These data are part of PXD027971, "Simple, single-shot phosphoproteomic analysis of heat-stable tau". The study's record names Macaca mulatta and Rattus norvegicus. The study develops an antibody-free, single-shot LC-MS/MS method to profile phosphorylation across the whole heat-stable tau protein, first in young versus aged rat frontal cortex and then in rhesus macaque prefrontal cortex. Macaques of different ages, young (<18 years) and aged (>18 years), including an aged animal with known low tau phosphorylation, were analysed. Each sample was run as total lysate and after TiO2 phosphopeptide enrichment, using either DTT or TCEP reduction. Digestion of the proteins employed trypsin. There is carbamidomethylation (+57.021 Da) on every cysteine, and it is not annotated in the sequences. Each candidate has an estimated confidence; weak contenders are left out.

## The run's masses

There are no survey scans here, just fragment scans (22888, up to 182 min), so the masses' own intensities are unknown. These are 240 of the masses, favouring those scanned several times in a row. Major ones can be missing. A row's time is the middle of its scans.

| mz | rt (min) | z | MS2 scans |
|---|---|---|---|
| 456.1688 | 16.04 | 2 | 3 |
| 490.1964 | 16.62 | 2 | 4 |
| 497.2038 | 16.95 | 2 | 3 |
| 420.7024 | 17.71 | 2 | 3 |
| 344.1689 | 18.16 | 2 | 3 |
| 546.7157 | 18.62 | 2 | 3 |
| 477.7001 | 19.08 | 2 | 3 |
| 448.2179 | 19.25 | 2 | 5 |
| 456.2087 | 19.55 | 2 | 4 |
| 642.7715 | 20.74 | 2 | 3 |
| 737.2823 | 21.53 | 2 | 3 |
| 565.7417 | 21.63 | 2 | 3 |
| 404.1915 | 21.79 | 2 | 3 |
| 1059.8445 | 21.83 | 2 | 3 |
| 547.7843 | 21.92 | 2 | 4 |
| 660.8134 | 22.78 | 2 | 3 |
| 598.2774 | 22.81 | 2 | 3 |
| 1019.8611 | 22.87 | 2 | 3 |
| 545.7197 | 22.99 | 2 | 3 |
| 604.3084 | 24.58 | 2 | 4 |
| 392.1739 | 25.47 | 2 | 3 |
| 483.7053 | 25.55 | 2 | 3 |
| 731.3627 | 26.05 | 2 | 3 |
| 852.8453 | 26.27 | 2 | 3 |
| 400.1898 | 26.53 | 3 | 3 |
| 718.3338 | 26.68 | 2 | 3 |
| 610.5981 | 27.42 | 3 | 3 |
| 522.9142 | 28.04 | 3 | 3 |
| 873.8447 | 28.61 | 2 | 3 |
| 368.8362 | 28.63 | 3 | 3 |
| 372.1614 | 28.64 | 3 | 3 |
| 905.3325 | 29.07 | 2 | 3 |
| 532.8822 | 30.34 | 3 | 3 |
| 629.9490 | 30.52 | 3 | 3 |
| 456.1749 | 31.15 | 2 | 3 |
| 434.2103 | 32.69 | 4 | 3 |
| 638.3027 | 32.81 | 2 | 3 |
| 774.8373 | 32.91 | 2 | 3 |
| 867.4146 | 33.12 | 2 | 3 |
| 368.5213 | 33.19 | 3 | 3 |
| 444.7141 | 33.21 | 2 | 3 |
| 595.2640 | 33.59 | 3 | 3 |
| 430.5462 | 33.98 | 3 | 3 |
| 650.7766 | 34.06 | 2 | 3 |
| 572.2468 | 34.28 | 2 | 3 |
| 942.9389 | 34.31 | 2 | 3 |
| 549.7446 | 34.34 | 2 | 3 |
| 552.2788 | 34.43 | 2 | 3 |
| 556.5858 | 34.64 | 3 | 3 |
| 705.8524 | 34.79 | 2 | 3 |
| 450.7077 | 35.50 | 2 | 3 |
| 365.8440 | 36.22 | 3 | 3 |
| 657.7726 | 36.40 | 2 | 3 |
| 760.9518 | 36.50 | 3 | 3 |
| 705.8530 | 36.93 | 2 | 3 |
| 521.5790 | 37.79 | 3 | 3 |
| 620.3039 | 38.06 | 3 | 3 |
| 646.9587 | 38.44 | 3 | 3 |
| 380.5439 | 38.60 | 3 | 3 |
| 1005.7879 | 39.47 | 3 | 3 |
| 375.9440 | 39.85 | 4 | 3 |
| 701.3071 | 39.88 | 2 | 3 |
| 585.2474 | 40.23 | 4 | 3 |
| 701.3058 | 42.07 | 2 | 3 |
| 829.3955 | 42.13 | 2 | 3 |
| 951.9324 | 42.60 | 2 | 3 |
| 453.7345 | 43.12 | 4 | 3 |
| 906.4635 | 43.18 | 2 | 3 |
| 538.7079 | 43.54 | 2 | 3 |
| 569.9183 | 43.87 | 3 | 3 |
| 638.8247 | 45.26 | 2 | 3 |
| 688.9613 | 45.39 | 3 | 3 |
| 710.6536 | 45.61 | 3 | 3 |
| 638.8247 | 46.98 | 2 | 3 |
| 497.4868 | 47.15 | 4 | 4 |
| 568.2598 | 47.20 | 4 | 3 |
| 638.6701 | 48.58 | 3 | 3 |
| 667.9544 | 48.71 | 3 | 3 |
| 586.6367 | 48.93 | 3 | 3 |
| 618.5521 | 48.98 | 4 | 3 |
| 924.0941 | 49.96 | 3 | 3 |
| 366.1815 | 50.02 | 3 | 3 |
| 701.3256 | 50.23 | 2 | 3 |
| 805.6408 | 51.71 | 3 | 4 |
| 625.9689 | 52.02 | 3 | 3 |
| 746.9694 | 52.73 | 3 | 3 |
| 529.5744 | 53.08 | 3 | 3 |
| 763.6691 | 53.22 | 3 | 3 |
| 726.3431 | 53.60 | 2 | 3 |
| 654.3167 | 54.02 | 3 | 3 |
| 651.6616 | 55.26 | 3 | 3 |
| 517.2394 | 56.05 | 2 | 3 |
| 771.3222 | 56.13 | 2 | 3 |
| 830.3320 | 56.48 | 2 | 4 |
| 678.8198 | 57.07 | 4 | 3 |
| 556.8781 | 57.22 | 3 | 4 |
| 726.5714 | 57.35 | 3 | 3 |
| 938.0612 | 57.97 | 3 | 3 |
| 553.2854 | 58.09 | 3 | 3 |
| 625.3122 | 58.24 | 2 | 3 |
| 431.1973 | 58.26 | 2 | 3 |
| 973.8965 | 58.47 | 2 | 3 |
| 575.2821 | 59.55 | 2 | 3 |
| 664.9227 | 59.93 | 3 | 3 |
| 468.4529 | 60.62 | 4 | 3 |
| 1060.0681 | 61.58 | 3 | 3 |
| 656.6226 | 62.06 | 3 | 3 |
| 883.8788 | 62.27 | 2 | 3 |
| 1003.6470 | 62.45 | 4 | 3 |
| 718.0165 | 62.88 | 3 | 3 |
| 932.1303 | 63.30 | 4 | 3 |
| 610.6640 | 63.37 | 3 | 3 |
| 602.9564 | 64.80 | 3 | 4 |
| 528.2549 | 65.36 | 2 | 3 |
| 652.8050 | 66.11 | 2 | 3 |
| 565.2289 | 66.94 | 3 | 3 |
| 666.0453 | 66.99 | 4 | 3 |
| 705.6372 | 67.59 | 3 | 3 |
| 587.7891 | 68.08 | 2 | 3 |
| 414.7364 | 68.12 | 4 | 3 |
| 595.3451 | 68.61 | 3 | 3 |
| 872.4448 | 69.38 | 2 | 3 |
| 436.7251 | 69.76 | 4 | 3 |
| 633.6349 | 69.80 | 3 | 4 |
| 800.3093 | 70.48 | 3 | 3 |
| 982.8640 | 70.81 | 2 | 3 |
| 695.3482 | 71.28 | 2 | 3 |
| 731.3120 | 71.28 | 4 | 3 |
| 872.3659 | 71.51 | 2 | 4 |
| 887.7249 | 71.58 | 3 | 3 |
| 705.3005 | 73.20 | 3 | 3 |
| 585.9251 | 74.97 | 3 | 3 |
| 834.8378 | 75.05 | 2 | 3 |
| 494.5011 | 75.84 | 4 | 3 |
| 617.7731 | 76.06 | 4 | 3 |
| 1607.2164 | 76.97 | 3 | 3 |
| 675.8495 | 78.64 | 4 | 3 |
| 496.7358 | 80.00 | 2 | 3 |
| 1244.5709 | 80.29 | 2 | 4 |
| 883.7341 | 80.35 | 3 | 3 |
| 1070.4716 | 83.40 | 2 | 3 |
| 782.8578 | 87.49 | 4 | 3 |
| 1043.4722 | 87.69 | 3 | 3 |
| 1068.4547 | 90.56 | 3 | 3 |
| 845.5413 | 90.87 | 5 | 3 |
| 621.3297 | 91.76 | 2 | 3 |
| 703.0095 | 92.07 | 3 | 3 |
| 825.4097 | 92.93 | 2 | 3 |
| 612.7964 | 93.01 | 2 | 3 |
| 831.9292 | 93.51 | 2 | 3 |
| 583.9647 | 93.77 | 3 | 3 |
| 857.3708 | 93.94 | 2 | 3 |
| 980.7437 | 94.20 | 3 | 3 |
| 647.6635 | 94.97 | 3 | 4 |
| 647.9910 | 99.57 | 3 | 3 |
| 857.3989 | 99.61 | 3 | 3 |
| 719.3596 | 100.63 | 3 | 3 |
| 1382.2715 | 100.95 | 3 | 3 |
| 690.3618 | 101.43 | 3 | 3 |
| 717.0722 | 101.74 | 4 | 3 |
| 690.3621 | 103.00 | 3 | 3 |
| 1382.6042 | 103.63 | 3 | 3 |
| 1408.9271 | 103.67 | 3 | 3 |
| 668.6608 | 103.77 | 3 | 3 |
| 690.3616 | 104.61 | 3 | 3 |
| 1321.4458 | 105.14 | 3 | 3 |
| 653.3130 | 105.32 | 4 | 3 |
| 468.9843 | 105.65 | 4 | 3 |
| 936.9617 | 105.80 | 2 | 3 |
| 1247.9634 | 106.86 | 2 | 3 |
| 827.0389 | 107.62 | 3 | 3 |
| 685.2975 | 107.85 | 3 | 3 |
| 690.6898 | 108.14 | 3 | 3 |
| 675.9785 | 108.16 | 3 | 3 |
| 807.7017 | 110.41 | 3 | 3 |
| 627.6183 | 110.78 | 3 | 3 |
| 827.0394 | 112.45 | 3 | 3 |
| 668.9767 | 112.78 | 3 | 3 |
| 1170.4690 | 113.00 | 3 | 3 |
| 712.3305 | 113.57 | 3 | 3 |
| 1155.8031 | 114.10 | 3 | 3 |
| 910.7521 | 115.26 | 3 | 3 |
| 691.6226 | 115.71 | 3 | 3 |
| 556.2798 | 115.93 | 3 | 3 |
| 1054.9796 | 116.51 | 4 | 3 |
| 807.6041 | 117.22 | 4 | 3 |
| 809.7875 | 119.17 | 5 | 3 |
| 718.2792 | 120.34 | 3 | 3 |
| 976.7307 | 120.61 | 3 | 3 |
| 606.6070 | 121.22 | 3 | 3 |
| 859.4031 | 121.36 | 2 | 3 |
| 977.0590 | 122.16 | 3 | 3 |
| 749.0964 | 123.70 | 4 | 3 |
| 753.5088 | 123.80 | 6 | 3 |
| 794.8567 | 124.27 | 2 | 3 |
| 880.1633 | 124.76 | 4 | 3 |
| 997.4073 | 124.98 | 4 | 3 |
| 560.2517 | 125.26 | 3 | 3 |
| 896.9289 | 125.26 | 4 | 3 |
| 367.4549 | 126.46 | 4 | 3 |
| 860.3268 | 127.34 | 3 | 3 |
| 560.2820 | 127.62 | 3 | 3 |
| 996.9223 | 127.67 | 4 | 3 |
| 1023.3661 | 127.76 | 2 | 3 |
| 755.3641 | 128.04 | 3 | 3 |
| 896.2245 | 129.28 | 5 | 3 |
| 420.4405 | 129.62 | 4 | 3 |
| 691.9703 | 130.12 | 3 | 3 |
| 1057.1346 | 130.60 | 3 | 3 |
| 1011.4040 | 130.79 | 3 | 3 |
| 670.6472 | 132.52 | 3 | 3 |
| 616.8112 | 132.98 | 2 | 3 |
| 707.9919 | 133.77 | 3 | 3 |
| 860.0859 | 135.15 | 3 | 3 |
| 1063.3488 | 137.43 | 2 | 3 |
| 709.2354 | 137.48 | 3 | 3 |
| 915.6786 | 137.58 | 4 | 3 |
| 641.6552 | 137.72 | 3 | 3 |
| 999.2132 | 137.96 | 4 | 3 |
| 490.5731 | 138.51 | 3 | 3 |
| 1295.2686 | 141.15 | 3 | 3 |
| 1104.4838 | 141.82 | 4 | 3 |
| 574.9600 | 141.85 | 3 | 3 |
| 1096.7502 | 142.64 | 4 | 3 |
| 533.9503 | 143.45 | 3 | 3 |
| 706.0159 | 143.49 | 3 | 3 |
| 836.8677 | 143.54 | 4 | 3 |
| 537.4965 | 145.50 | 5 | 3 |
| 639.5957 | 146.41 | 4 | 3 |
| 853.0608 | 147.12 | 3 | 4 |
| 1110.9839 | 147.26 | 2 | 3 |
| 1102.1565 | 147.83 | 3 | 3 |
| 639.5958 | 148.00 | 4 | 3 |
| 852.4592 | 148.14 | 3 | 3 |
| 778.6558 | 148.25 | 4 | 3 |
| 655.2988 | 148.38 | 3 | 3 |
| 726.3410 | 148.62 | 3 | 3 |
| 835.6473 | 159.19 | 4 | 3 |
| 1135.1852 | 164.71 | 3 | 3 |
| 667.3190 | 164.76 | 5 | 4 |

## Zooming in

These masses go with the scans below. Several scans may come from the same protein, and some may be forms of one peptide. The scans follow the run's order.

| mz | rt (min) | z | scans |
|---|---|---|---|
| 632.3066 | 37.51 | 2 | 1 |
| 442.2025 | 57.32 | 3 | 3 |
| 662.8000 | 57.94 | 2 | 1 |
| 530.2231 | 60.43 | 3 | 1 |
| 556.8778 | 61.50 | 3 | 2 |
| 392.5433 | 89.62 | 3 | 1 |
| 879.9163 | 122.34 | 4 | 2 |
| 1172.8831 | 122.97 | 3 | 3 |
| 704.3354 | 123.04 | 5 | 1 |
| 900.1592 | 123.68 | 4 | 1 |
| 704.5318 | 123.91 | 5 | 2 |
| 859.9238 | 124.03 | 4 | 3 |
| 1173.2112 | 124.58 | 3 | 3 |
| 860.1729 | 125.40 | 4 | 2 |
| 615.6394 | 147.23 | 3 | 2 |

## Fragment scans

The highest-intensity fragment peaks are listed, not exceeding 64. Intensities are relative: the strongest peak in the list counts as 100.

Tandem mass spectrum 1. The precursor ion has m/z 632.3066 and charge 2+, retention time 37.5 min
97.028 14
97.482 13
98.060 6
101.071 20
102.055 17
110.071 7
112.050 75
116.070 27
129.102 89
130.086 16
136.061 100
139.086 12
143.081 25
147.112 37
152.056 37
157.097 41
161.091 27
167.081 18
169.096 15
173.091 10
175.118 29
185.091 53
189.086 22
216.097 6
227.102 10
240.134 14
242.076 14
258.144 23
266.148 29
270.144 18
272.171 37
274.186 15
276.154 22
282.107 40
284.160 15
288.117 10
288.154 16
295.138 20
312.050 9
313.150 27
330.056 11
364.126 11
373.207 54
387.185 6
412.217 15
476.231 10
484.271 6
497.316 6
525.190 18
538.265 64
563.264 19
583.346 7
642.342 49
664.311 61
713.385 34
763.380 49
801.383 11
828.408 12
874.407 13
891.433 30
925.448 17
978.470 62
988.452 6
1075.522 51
Peptide call: STPSQVTSAEEK
Assignment confidence: 99%
Alternatives: none in contention
Annotation: Imm-Q = 101.071, Imm-E = 102.055, y1-H2O = 129.102, y1-NH3 = 130.086, y1 = 147.112, a2 = 161.091, b2 = 189.086, a3 = 258.144, VTS-H2O internal = 270.144, y2 = 276.154, SAE internal = 288.117, VTS internal = 288.154, PSQ-H2O internal = 295.138, PSQ internal = 313.150, y3-H2O = 387.185, PSQV internal = 412.217, y4 = 476.231, y10++ = 538.265, y5 = 563.264, y6 = 664.311, y7 = 763.380, y8-NH3 = 874.407, y8 = 891.433, y9 = 978.470, b10 = 988.452, y10 = 1075.522

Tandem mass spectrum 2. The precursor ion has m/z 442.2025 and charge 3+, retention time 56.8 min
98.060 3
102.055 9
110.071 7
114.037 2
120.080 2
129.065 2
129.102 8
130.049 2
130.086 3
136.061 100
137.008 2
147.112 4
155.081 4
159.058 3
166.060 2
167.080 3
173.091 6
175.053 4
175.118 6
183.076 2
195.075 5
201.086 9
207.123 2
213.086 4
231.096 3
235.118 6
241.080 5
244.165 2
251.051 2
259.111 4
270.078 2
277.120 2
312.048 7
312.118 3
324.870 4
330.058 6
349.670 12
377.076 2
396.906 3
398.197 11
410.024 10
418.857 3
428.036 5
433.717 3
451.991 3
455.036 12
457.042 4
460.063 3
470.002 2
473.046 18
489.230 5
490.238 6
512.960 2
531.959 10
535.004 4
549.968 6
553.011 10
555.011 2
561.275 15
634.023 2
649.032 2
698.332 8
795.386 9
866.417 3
Peptide call: EEAEAPHAWER
Assignment confidence: 99%
Alternatives: none in contention
Annotation: a1 = 102.055, Imm-H = 110.071, y1 = 175.118, a2 = 231.096, b2-H2O = 241.080, b3-H2O = 312.118, y5++ = 349.670, y6++ = 398.197, y7++ = 433.717, y8-H2O++ = 489.230, y3 = 490.238, y4 = 561.275, y5 = 698.332, y6 = 795.386, y7 = 866.417

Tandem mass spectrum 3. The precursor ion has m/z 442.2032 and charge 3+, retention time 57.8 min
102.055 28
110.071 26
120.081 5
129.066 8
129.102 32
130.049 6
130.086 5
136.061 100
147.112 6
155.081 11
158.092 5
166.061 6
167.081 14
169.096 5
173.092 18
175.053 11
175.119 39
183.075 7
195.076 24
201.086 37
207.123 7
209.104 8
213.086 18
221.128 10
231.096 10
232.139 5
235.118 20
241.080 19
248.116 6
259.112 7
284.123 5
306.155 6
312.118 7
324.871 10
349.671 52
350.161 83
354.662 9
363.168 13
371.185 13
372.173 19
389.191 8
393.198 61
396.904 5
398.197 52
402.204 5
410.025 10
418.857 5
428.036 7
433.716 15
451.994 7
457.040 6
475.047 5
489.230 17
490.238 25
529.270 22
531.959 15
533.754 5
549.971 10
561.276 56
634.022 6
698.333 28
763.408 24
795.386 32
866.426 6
The same precursor as scan 2. Shared peaks include that scan's y3, y4, y5, y5++, y6, y6++, y7 and y7++.
Peptide call: EEAEAPHAWER
Assignment confidence: 99%
Alternatives: none in contention
Annotation: a1 = 102.055, Imm-H = 110.071, y1-NH3 = 158.092, y1 = 175.119, a2 = 231.096, b2-H2O = 241.080, APH internal = 306.155, b3-H2O = 312.118, y5++ = 349.671, y6-H2O++ = 389.191, y6++ = 398.197, y7++ = 433.716, y8-H2O++ = 489.230, y3 = 490.238, y9++ = 533.754, y4 = 561.276, y5 = 698.333, y6 = 795.386, y7 = 866.426

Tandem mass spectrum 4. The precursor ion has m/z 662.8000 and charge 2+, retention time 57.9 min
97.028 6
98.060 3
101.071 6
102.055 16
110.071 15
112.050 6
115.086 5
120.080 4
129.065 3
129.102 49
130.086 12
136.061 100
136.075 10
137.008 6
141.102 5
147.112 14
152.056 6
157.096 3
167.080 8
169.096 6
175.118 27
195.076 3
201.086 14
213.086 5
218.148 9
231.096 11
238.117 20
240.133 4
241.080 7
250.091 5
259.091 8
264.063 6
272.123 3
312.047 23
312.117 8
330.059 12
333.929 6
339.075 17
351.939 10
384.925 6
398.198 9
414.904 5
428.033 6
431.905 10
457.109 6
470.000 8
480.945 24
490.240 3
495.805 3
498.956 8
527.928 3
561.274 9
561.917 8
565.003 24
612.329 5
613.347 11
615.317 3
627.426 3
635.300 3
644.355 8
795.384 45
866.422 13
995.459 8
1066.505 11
The same neutral mass as scan 2, in a different charge state. Shared peaks include scan 2's y1, y3, y4, y6, y6++ and y7.
Peptide call: EEAEAPHAWER
Assignment confidence: 99%
Alternatives: none in contention
Annotation: a1 = 102.055, Imm-H = 110.071, y1 = 175.118, a2 = 231.096, b2-H2O = 241.080, b2 = 259.091, AEA internal = 272.123, b3-H2O = 312.117, y6++ = 398.198, y3 = 490.240, y4 = 561.274, y6 = 795.384, y7 = 866.422, y8 = 995.459, y9 = 1066.505

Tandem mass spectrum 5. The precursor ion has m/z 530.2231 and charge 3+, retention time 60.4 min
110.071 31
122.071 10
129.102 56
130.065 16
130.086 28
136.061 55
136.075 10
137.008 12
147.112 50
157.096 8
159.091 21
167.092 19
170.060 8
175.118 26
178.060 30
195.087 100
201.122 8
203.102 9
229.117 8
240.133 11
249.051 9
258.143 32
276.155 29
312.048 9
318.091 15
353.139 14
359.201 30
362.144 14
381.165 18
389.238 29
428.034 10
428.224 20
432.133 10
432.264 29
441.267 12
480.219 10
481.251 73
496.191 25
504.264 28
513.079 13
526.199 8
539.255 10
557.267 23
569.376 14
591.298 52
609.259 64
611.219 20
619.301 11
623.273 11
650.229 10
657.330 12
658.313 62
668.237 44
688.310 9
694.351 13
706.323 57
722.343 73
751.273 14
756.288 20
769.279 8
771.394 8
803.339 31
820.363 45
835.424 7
Peptide call: GHWDDGTNDSDLEK
Assignment confidence: 99%
Alternatives: none in contention
Annotation: Imm-H = 110.071, y1-H2O = 129.102, y1-NH3 = 130.086, y1 = 147.112, Imm-W = 159.091, a2 = 167.092, b2 = 195.087, DL-CO internal = 201.122, DL internal = 229.117, y2-H2O = 258.143, y2 = 276.155, DSD internal = 318.091, b3 = 381.165, y3 = 389.238, NDSD internal = 432.133, b4 = 496.191, y4 = 504.264, y5 = 591.298, b5 = 611.219, b6-H2O = 650.229, b6 = 668.237, y6-H2O = 688.310, y6 = 706.323, b7-H2O = 751.273, b7 = 769.279, y7-NH3 = 803.339, y7 = 820.363

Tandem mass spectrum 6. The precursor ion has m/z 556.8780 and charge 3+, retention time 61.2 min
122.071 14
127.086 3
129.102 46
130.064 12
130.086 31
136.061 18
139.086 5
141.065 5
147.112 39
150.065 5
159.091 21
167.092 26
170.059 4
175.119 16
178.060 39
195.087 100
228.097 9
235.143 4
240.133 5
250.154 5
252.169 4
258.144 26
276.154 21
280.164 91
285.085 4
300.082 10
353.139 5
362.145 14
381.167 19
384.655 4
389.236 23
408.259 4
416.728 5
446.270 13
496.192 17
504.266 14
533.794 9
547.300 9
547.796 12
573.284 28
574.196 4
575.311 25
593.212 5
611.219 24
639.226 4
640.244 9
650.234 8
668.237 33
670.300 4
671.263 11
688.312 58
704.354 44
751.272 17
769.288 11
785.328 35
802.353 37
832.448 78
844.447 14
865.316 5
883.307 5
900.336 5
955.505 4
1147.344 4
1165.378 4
Compared with scan 5, this peptide measures about 79.96 Da heavier. The peaks in common include that scan's b4, b5, b6, b7, y1, y2, y3 and y4. Moved by the same mass: scan 5's y5 to 671.263, y7 to 900.336.
Peptide call: GHWDDGTNDS(ph)DLEK
Assignment confidence: 99%
Alternatives: none in contention
Annotation: y1-H2O = 129.102, y1-NH3 = 130.086, y1 = 147.112, Imm-W = 159.091, a2 = 167.092, b2 = 195.087, y2-H2O = 258.144, y2 = 276.154, b3 = 381.167, y3 = 389.236, b4 = 496.192, y4 = 504.266, y5-H3PO4 = 573.284, b5-H2O = 593.212, b5 = 611.219, a6 = 640.244, b6-H2O = 650.234, b6 = 668.237, y5 = 671.263, y6-H3PO4 = 688.312, b7-H2O = 751.272, b7 = 769.288, y7-H3PO4 = 802.353, b8-H2O = 865.316, y7-NH3 = 883.307, y7 = 900.336, b10-H2O = 1147.344

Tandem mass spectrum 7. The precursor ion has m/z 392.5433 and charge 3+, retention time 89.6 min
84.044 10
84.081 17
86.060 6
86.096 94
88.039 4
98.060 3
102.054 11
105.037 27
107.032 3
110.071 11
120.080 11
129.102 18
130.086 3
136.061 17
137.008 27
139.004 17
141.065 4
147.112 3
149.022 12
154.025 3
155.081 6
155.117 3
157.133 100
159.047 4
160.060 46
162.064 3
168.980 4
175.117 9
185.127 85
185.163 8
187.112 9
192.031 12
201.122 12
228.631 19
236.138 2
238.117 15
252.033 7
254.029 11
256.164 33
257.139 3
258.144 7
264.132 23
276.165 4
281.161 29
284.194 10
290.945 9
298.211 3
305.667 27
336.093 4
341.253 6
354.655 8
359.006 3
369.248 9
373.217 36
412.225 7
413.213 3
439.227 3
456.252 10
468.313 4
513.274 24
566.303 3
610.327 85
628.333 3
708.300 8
Peptide call: ALALVPGT(ph)PTR
Assignment confidence: 99%
Alternatives: none in contention
Annotation: Imm-L/I = 86.096, PG internal = 155.081, a2 = 157.133, y1 = 175.117, b2 = 185.127, y3++ = 187.112, y4-H3PO4++ = 228.631, b3 = 256.164, y5-H3PO4++ = 257.139, y2 = 276.165, ALV internal = 284.194, LAL internal = 298.211, y6-H3PO4++ = 305.667, PGT(ph) internal = 336.093, a4 = 341.253, y6++ = 354.655, b4 = 369.248, y3 = 373.217, y4-H3PO4 = 456.252, b5 = 468.313, y5-H3PO4 = 513.274, y6-H3PO4 = 610.327, y6 = 708.300

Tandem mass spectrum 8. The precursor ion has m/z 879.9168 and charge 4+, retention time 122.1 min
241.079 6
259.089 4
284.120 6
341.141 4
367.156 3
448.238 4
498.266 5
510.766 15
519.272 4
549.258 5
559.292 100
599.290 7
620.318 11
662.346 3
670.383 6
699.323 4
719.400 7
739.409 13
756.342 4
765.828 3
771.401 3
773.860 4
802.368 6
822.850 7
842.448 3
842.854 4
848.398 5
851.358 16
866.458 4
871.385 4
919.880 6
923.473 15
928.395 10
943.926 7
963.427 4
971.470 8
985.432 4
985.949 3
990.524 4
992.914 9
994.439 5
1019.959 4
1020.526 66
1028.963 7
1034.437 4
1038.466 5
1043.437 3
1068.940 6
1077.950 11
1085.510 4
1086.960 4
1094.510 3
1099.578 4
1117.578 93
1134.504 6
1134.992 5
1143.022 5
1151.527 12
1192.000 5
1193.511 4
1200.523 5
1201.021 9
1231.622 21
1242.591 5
Peptide call: KPSPFLS(ph)PSGDHEANGPGETSLNPPGFVTATAEK
Assignment confidence: 90%
Alternatives: KPSPFLSPS(ph)GDHEANGPGETSLNPPGFVTATAEK (5%)
Positional isomers that this scan does not fully resolve.
Annotation under the best match: PGE internal = 284.120, GPGE internal = 341.141, y4 = 448.238, PPGFV internal = 498.266, y10++ = 510.766, y5 = 519.272, y11++ = 559.292, y6 = 620.318, b6 = 670.383, b7-H3PO4 = 739.409, b14++ = 765.828, b15-H3PO4++ = 773.860, b16-H3PO4++ = 802.368, b15++ = 822.850, b16++ = 851.358, y8 = 866.458, b18-NH3++ = 919.880, y9 = 923.473, b18++ = 928.395, b19-H3PO4++ = 943.926, b19++ = 992.914, y10 = 1020.526, b20-H2O++ = 1034.437, b20++ = 1043.437, b21-H2O++ = 1077.950, y22-NH3++ = 1085.510, b21++ = 1086.960, b22-H3PO4++ = 1094.510, y11-H2O = 1099.578, y11 = 1117.578, b22-NH3++ = 1134.992, b23-H3PO4++ = 1151.527, b23-NH3++ = 1192.000, b11 = 1193.511, b23++ = 1200.523, b23++ M+1 = 1201.021, y12 = 1231.622

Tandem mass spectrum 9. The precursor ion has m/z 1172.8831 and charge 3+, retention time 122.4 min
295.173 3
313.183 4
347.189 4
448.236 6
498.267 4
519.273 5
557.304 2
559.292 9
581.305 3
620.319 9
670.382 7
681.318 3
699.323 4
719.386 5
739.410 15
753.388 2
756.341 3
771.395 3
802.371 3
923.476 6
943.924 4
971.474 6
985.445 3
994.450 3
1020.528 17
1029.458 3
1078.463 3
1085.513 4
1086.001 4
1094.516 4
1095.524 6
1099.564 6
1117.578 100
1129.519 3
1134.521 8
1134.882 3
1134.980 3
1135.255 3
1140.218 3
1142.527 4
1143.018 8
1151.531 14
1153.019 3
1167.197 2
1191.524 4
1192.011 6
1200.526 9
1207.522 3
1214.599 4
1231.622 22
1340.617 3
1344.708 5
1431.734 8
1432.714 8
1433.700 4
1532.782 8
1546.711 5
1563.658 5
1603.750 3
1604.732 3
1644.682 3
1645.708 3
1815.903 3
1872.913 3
Same neutral mass as scan 8, in a different charge state and at about the same time. Recurring here: that scan's y4, y5, y6, y9, y10, y11, y11++ and y12.
Peptide call: KPSPFLS(ph)PSGDHEANGPGETSLNPPGFVTATAEK
Assignment confidence: 98%
Alternatives: none in contention
Annotation: b3-H2O = 295.173, b3 = 313.183, y3 = 347.189, y4 = 448.236, PPGFV internal = 498.267, y5 = 519.273, b5 = 557.304, y11++ = 559.292, y6 = 620.319, b6 = 670.382, b13-H3PO4++ = 681.318, y7 = 719.386, b7-H3PO4 = 739.410, b16-H3PO4++ = 802.371, y9 = 923.476, b19-H3PO4++ = 943.924, b20-H3PO4++ = 994.450, y10 = 1020.528, y22-NH3++ = 1085.513, b22-H3PO4++ = 1094.516, y11-H2O = 1099.564, y11 = 1117.578, b22-NH3++ = 1134.980, precursor-H3PO4+++ = 1140.218, b23-H3PO4++ = 1151.531, precursor-NH3+++ = 1167.197, b23-NH3++ = 1192.011, b23++ = 1200.526, y12-NH3 = 1214.599, y12 = 1231.622, y27++ = 1340.617, y13 = 1344.708, y14 = 1431.734, y15 = 1532.782, b15-H3PO4 = 1546.711, b15 = 1644.682, y18 = 1815.903, y19 = 1872.913

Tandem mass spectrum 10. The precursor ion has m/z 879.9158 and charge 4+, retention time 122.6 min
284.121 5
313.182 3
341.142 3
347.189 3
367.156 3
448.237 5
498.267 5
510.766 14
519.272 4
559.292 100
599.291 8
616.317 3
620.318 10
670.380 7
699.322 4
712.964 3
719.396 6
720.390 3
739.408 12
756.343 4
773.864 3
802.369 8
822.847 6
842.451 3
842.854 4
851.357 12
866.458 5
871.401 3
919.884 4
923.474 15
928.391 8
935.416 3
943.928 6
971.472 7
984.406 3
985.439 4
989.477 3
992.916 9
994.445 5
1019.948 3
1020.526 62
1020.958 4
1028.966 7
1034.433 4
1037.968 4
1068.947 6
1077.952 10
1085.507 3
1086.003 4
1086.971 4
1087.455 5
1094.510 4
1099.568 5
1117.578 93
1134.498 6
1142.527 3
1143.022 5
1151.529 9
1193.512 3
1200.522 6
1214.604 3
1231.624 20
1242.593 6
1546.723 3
Same precursor as scan 8. Recurring here: scan 8's y6, y8, y9, y10, y10++, y11, y11++ and y12.
Peptide call: KPSPFLS(ph)PSGDHEANGPGETSLNPPGFVTATAEK
Assignment confidence: 90%
Alternatives: KPSPFLSPS(ph)GDHEANGPGETSLNPPGFVTATAEK (5%)
Positional isomers that this scan does not fully resolve.
Annotation under the best match: PGE internal = 284.121, b3 = 313.182, GPGE internal = 341.142, y3 = 347.189, y4 = 448.237, PPGFV internal = 498.267, y10++ = 510.766, y5 = 519.272, y11++ = 559.292, y12++ = 616.317, y6 = 620.318, b6 = 670.380, b7-H3PO4 = 739.408, b15-H3PO4++ = 773.864, b16-H3PO4++ = 802.369, b15++ = 822.847, b16-NH3++ = 842.854, b16++ = 851.357, y8 = 866.458, b18-NH3++ = 919.884, y9 = 923.474, b18++ = 928.391, b19-H3PO4++ = 943.928, b19-NH3++ = 984.406, b19++ = 992.916, b20-H3PO4++ = 994.445, y10 = 1020.526, b20-H2O++ = 1034.433, b21-H3PO4++ = 1037.968, b21-H2O++ = 1077.952, y22-NH3++ = 1085.507, y22-NH3++ M+1 = 1086.003, b22-H3PO4++ = 1094.510, y11-H2O = 1099.568, y11 = 1117.578, b22-H2O++ = 1134.498, b23-H3PO4++ = 1151.529, b11 = 1193.512, b23++ = 1200.522, y12-NH3 = 1214.604, y12 = 1231.624, b15-H3PO4 = 1546.723

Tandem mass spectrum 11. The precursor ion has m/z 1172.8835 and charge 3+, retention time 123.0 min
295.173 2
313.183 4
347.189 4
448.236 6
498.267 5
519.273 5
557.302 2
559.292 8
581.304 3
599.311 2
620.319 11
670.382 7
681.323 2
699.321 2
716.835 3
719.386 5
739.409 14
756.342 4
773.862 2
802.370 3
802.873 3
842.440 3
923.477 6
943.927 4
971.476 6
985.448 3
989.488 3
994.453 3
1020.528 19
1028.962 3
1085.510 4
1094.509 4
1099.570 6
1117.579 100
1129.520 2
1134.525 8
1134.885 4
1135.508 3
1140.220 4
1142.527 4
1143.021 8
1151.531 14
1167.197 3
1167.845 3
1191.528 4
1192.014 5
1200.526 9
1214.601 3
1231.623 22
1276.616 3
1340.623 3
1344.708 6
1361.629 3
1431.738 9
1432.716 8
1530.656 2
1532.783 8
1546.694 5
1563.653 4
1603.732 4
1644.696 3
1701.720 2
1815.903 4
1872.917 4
The same precursor as scan 9. Shared peaks include that scan's y11++, y12, y13, y14, y15, y18, y19 and y27++.
Peptide call: KPSPFLS(ph)PSGDHEANGPGETSLNPPGFVTATAEK
Assignment confidence: 98%
Alternatives: none in contention
Annotation: b3-H2O = 295.173, b3 = 313.183, y3 = 347.189, y4 = 448.236, PPGFV internal = 498.267, y5 = 519.273, b5 = 557.302, y11++ = 559.292, PPGFVT internal = 599.311, y6 = 620.319, b6 = 670.382, b13-H3PO4++ = 681.323, b14-H3PO4++ = 716.835, y7 = 719.386, b7-H3PO4 = 739.409, b15-H3PO4++ = 773.862, b16-H3PO4++ = 802.370, b16-H3PO4++ M+1 = 802.873, y9 = 923.477, b19-H3PO4++ = 943.927, b20-H3PO4++ = 994.453, y10 = 1020.528, y22-NH3++ = 1085.510, b22-H3PO4++ = 1094.509, y11-H2O = 1099.570, y11 = 1117.579, precursor-H3PO4+++ = 1140.220, b23-H3PO4++ = 1151.531, precursor-NH3+++ = 1167.197, b23-NH3++ = 1192.014, b23++ = 1200.526, y12-NH3 = 1214.601, y12 = 1231.623, y27++ = 1340.623, y13 = 1344.708, b13-H3PO4 = 1361.629, y14 = 1431.738, b14 = 1530.656, y15 = 1532.783, b16-H3PO4 = 1603.732, b15 = 1644.696, b16 = 1701.720, y18 = 1815.903, y19 = 1872.917

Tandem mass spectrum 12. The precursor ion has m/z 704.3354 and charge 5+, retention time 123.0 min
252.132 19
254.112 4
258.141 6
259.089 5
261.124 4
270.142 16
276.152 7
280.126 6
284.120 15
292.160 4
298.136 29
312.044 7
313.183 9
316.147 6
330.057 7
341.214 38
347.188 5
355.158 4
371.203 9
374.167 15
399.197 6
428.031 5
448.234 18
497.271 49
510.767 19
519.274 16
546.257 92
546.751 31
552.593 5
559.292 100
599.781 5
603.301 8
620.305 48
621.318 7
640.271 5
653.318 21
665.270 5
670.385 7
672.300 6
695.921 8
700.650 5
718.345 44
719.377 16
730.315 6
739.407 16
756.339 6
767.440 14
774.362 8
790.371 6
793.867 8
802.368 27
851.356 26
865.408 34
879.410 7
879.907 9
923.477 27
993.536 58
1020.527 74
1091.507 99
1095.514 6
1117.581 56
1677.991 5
Peptide call: KPSPFLS(ph)PSGDHEANGPGETSLNPPGFVTATAEK picked at isotope +1
Assignment confidence: 80%
Alternatives: KPSPFLS(ph)PSGDHEANGPGETSLN(deam)PPGFVTATAEK (5%)
A deamidated peptide is hard to tell from a heavier isotope of the unmodified one.
Annotation under the best match: PPG internal = 252.132, y2-H2O = 258.141, y2 = 276.152, PGE internal = 284.120, b3 = 313.183, y3 = 347.188, PPGF internal = 399.197, y4 = 448.234, y10++ = 510.767, y5 = 519.274, y11++ = 559.292, y6-NH3 = 603.301, b6 = 670.385, y7 = 719.377, b13++ = 730.315, b7-H3PO4 = 739.407, b16-H3PO4++ = 802.368, b16++ = 851.356, b18-H3PO4++ = 879.410, precursor++++ = 879.907, y9 = 923.477, y10 = 1020.527, y11 = 1117.581

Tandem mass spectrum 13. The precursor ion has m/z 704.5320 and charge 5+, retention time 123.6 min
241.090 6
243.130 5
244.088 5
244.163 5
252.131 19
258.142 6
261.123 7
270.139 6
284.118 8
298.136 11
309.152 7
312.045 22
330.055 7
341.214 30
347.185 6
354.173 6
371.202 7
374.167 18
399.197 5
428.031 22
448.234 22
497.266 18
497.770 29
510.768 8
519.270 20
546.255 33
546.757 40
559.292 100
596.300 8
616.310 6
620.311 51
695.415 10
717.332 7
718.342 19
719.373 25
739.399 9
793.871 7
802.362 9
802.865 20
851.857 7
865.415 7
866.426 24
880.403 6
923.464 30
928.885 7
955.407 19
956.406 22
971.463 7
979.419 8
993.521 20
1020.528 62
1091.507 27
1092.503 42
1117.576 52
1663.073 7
Peptide call: KPS(ph)PFLSPSGDHEAN(deam)GPGETSLNPPGFVTATAEK picked at isotope +1
Assignment confidence: 50%
Alternatives: KPSPFLS(ph)PSGDHEANGPGETSLNPPGFVTATAEK picked at isotope +2 (5%)
Annotation under the best match: AN(deam)G internal = 244.088, PPG internal = 252.131, y2-H2O = 258.142, PGE internal = 284.118, NPP internal = 309.152, y3 = 347.185, PPGF internal = 399.197, y4 = 448.234, y10++ = 510.768, y5 = 519.270, y11++ = 559.292, y12++ = 616.310, y6 = 620.311, y7 = 719.373, b7-H3PO4 = 739.399, b16-H3PO4++ = 802.865, b16++ = 851.857, y9 = 923.464, b18++ = 928.885, y10 = 1020.528, y11 = 1117.576

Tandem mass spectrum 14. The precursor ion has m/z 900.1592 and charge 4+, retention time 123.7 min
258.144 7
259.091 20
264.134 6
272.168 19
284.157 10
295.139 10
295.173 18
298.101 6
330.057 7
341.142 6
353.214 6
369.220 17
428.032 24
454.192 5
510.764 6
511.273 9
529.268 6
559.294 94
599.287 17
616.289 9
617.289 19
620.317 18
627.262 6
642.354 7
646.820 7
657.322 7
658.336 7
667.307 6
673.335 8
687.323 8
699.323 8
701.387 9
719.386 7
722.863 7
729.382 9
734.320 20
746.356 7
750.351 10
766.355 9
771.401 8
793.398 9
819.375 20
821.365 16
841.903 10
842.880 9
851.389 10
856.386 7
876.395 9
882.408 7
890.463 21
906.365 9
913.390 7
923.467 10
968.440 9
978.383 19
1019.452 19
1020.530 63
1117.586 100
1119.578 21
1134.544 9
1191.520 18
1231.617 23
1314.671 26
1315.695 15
Peptide call: KPS(ph)PFLS(ph)PSGDHEANGPGETSLNPPGFVTATAEK picked at isotope +1
Assignment confidence: 75%
Alternatives: KPS(ph)PFLS(ph)PSGDHEAN(deam)GPGETSLNPPGFVTATAEK (10%)
A deamidated peptide is hard to tell from a heavier isotope of the unmodified one.
Annotation under the best match: y2-H2O = 258.144, b3-H3PO4 = 295.173, GPGE internal = 341.142, y10++ = 510.764, y11++ = 559.294, y6 = 620.317, y7-H2O = 701.387, y7 = 719.386, b6 = 750.351, b7-H3PO4 = 819.375, y9 = 923.467, y10 = 1020.530, y11 = 1117.586, b23-H3PO4++ = 1191.520, y12 = 1231.617

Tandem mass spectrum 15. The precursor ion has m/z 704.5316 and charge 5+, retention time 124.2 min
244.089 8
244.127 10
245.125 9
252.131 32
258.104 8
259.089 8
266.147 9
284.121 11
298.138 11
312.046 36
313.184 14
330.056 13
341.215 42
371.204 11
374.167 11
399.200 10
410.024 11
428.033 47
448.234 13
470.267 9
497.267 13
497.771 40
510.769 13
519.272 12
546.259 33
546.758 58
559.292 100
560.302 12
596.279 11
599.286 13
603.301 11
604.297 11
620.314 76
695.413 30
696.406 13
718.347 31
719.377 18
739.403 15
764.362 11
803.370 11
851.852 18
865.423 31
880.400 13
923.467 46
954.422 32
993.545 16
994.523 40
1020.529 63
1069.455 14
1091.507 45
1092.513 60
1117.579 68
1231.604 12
Peptide call: KPSPFLS(ph)PSGDHEAN(deam)GPGETSLNPPGFVTATAEK picked at isotope +1
Assignment confidence: 75%
Alternatives: KPSPFLS(ph)PSGDHEANGPGETSLNPPGFVTATAEK picked at isotope +2 (10%)
A deamidated peptide is hard to tell from a heavier isotope of the unmodified one.
Annotation under the best match: AN(deam)G internal = 244.089, ATA internal = 244.127, PPG internal = 252.131, PGE internal = 284.121, b3 = 313.184, PPGF internal = 399.200, y4 = 448.234, y10++ = 510.769, y5 = 519.272, y11++ = 559.292, y6-NH3 = 603.301, y6 = 620.314, y7 = 719.377, b7-H3PO4 = 739.403, b16++ = 851.852, y9 = 923.467, y10 = 1020.529, y11 = 1117.579, y12 = 1231.604

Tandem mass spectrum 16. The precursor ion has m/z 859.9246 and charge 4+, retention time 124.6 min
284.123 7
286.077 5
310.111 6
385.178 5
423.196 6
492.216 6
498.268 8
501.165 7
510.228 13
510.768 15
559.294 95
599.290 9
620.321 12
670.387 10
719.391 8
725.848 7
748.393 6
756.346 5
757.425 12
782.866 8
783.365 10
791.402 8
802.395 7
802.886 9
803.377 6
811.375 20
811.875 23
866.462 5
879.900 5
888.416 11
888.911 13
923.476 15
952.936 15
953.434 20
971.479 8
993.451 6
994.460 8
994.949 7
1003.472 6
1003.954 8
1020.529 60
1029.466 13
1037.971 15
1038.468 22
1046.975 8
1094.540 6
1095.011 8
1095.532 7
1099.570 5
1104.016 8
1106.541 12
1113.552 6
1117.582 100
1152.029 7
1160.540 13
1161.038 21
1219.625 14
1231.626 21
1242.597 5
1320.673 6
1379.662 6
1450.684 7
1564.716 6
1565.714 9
Relative to scan 9, this peptide measures about 79.96 Da lighter. The peaks in common include scan 9's b6, y6, y7, y9, y10, y11, y11++ and y12. Shifted by that mass, divided by the ion's charge: that scan's b15 to 1564.716, b23++ to 1160.540.
Peptide call: KPSPFLSPSGDHEANGPGETSLNPPGFVTATAEK
Assignment confidence: 99%
Alternatives: none in contention
Annotation: PGE internal = 284.123, GDH internal = 310.111, PPGFV internal = 498.268, y10++ = 510.768, y11++ = 559.294, y6 = 620.321, b6 = 670.387, y7 = 719.391, b14++ = 725.848, b7 = 757.425, b15++ = 782.866, b15++ M+1 = 783.365, b16++ = 811.375, b16++ M+1 = 811.875, y8 = 866.462, b18-NH3++ = 879.900, b18++ = 888.416, b18++ M+1 = 888.911, y9 = 923.476, b19++ = 952.936, b19++ M+1 = 953.434, b20-H2O++ = 994.460, b20-NH3++ = 994.949, y10 = 1020.529, b21-H2O++ = 1037.971, b21-NH3++ = 1038.468, b21++ = 1046.975, b22-NH3++ = 1095.011, b11-H2O = 1095.532, y11-H2O = 1099.570, b11 = 1113.552, y11 = 1117.582, b23-NH3++ = 1152.029, b23++ = 1160.540, b23++ M+1 = 1161.038, y12 = 1231.626, b13 = 1379.662, b14 = 1450.684, b15 = 1564.716, b15 M+1 = 1565.714

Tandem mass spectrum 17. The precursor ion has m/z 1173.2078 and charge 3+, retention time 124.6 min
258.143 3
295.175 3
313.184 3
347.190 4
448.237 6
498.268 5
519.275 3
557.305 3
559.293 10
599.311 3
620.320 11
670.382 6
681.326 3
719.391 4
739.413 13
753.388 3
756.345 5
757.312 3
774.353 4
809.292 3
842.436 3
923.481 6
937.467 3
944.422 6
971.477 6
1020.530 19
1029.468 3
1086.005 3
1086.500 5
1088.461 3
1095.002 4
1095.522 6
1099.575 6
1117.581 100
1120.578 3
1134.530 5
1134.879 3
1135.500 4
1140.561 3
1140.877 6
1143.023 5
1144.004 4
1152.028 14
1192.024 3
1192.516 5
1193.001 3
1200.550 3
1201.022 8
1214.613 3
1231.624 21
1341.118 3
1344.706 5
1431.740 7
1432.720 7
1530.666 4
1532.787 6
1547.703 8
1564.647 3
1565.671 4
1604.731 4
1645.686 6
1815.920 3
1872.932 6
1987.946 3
Compared with scan 8, this peptide measures about 0.96 Da heavier. Recurring here: scan 8's y4, y5, y6, y9, y10, y11, y11++ and y12. Shifted by that mass, divided by the ion's charge: scan 8's b23++ to 1201.022.
Peptide call: KPSPFLSPS(ph)GDHEAN(deam)GPGETSLNPPGFVTATAEK
Assignment confidence: 90%
Alternatives: none in contention
Annotation: y2-H2O = 258.143, b3-H2O = 295.175, b3 = 313.184, y3 = 347.190, y4 = 448.237, PPGFV internal = 498.268, y5 = 519.275, b5 = 557.305, y11++ = 559.293, PPGFVT internal = 599.311, y6 = 620.320, b6 = 670.382, b13-H3PO4++ = 681.326, y7 = 719.391, b7-H2O = 739.413, b14-NH3++ = 757.312, b15-H3PO4++ = 774.353, y9 = 923.481, b19-H3PO4++ = 944.422, y10 = 1020.530, y22-NH3++ = 1086.005, y22-NH3++ M+1 = 1086.500, b22-H3PO4++ = 1095.002, y11-H2O = 1099.575, y11 = 1117.581, b22++ = 1144.004, b23-H3PO4++ = 1152.028, b23-H2O++ = 1192.024, b23-NH3++ = 1192.516, b24-H3PO4++ = 1200.550, b23++ = 1201.022, y12-NH3 = 1214.613, y12 = 1231.624, y13 = 1344.706, y14 = 1431.740, b14 = 1530.666, y15 = 1532.787, b15-H3PO4 = 1547.703, b16-H3PO4 = 1604.731, b15 = 1645.686, y18 = 1815.920, y19 = 1872.932, y20 = 1987.946

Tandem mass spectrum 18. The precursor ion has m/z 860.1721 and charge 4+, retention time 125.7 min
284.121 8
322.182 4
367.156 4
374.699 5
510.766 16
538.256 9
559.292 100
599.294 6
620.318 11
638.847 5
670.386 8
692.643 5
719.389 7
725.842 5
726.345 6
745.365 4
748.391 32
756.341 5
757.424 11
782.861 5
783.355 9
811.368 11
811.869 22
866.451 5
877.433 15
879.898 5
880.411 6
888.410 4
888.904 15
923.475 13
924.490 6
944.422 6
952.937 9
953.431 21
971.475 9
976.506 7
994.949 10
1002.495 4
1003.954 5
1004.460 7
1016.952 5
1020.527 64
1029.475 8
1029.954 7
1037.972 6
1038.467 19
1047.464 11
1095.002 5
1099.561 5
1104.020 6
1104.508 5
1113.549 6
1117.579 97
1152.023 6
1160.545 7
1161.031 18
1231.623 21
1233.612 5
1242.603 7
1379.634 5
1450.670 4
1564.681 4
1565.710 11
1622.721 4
Against scan 16, the neutral mass is about 0.99 Da heavier. Shared peaks include that scan's y7, y8, y9, y10, y10++, y11, y11++ and y12. Shifted by that mass, divided by the ion's charge: scan 16's b15 to 1565.710, b15++ to 783.355, b16++ to 811.869, b18++ to 888.904, b19++ to 953.431.
Peptide call: KPSPFLSPSGDHEAN(deam)GPGETSLNPPGFVTATAEK
Assignment confidence: 95%
Alternatives: none in contention
Annotation: PGE internal = 284.121, y10++ = 510.766, y11++ = 559.292, y6 = 620.318, b6 = 670.386, y7 = 719.389, b14++ = 725.842, b14++ M+1 = 726.345, b7 = 757.424, b15++ = 783.355, b16++ = 811.869, y8 = 866.451, b18-H2O++ = 879.898, b18++ = 888.904, y9 = 923.475, b19-H2O++ = 944.422, b19++ = 953.431, b20-H2O++ = 994.949, b20++ = 1003.954, b20++ M+1 = 1004.460, y10 = 1020.527, b21-H2O++ = 1038.467, b21++ = 1047.464, b22-H2O++ = 1095.002, y11-H2O = 1099.561, b22++ = 1104.020, b11 = 1113.549, y11 = 1117.579, b23-H2O++ = 1152.023, b23++ = 1161.031, y12 = 1231.623, b13 = 1379.634, b14 = 1450.670, b15 = 1565.710, b16 = 1622.721

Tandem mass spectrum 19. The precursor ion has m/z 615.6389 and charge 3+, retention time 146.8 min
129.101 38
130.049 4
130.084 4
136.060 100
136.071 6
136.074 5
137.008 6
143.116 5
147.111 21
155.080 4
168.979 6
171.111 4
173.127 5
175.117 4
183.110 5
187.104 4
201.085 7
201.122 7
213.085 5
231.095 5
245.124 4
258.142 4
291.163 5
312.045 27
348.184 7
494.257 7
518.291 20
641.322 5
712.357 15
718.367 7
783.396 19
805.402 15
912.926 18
Peptide call: FPPGLEAAEQSAEGLGSGK
Assignment confidence: 99%
Alternatives: none in contention
Annotation: y1-H2O = 129.101, y1-NH3 = 130.084, y1 = 147.111, y2-NH3 = 187.104, b2 = 245.124, LGS internal = 258.142, y3 = 291.163, y4 = 348.184, PPGLE internal = 494.257, y6 = 518.291, b6 = 641.322, b7 = 712.357, y8 = 718.367, b8 = 783.396, y9 = 805.402

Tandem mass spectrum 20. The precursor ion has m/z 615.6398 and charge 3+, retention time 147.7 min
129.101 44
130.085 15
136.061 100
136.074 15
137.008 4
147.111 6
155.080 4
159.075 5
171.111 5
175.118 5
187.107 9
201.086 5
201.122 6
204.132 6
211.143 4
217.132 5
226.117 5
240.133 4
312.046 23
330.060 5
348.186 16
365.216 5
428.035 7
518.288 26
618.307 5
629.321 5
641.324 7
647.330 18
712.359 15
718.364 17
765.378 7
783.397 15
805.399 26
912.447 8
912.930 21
The same precursor as scan 19. Recurring here: scan 19's b6, b7, b8, y1, y4, y6, y8 and y9.
Peptide call: FPPGLEAAEQSAEGLGSGK
Assignment confidence: 99%
Alternatives: none in contention
Annotation: y1-H2O = 129.101, y1-NH3 = 130.085, y1 = 147.111, PG internal = 155.080, SA internal = 159.075, GL internal = 171.111, y2-NH3 = 187.107, EA internal = 201.086, y2 = 204.132, a2 = 217.132, y4 = 348.186, PPGL internal = 365.216, y6 = 518.288, y7-H2O = 629.321, b6 = 641.324, y7 = 647.330, b7 = 712.359, y8 = 718.364, b8 = 783.397, y9 = 805.399

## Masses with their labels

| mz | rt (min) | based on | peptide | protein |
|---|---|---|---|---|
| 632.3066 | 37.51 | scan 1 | STPSQVTSAEEK | Map1a |
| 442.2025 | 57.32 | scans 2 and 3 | EEAEAPHAWER | Map1a |
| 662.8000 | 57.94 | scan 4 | EEAEAPHAWER | Map1a |
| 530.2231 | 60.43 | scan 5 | GHWDDGTNDSDLEK | Map1a |
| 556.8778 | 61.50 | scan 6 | GHWDDGTNDS(ph)DLEK | Map1a |
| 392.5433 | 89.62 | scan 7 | ALALVPGT(ph)PTR | Map1a |
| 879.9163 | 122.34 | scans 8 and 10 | KPSPFLS(ph)PSGDHEANGPGETSLNPPGFVTATAEK (site uncertain) | Map1a |
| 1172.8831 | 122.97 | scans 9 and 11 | KPSPFLS(ph)PSGDHEANGPGETSLNPPGFVTATAEK | Map1a |
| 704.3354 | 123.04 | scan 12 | KPSPFLS(ph)PSGDHEANGPGETSLNPPGFVTATAEK picked at isotope +1 (uncertain) | Map1a |
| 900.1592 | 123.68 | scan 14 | KPS(ph)PFLS(ph)PSGDHEANGPGETSLNPPGFVTATAEK picked at isotope +1 (uncertain) | Map1a |
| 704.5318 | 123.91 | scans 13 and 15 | KPSPFLS(ph)PSGDHEAN(deam)GPGETSLNPPGFVTATAEK picked at isotope +1 (uncertain) | Map1a |
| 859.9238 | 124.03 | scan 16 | KPSPFLSPSGDHEANGPGETSLNPPGFVTATAEK | Map1a |
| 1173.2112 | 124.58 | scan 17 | KPSPFLSPS(ph)GDHEAN(deam)GPGETSLNPPGFVTATAEK | Map1a |
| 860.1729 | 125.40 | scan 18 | KPSPFLSPSGDHEAN(deam)GPGETSLNPPGFVTATAEK | Map1a |
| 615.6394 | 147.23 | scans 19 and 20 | FPPGLEAAEQSAEGLGSGK | Map1a |

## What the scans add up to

- Scans 1, 2, 3, 4, 5, 6, 7, 8, 9, 10, 11, 12, 14, 15, 16, 17, 18, 19 and 20: 6 peptides of Microtubule-associated protein 1A (Map1a, P34926, Rattus norvegicus). These scans cover residues 2068-2081, 2170-2180, 2244-2262, 2321-2365 and 2620-2631 of its 2774 residues. Scan 13 may belong here too.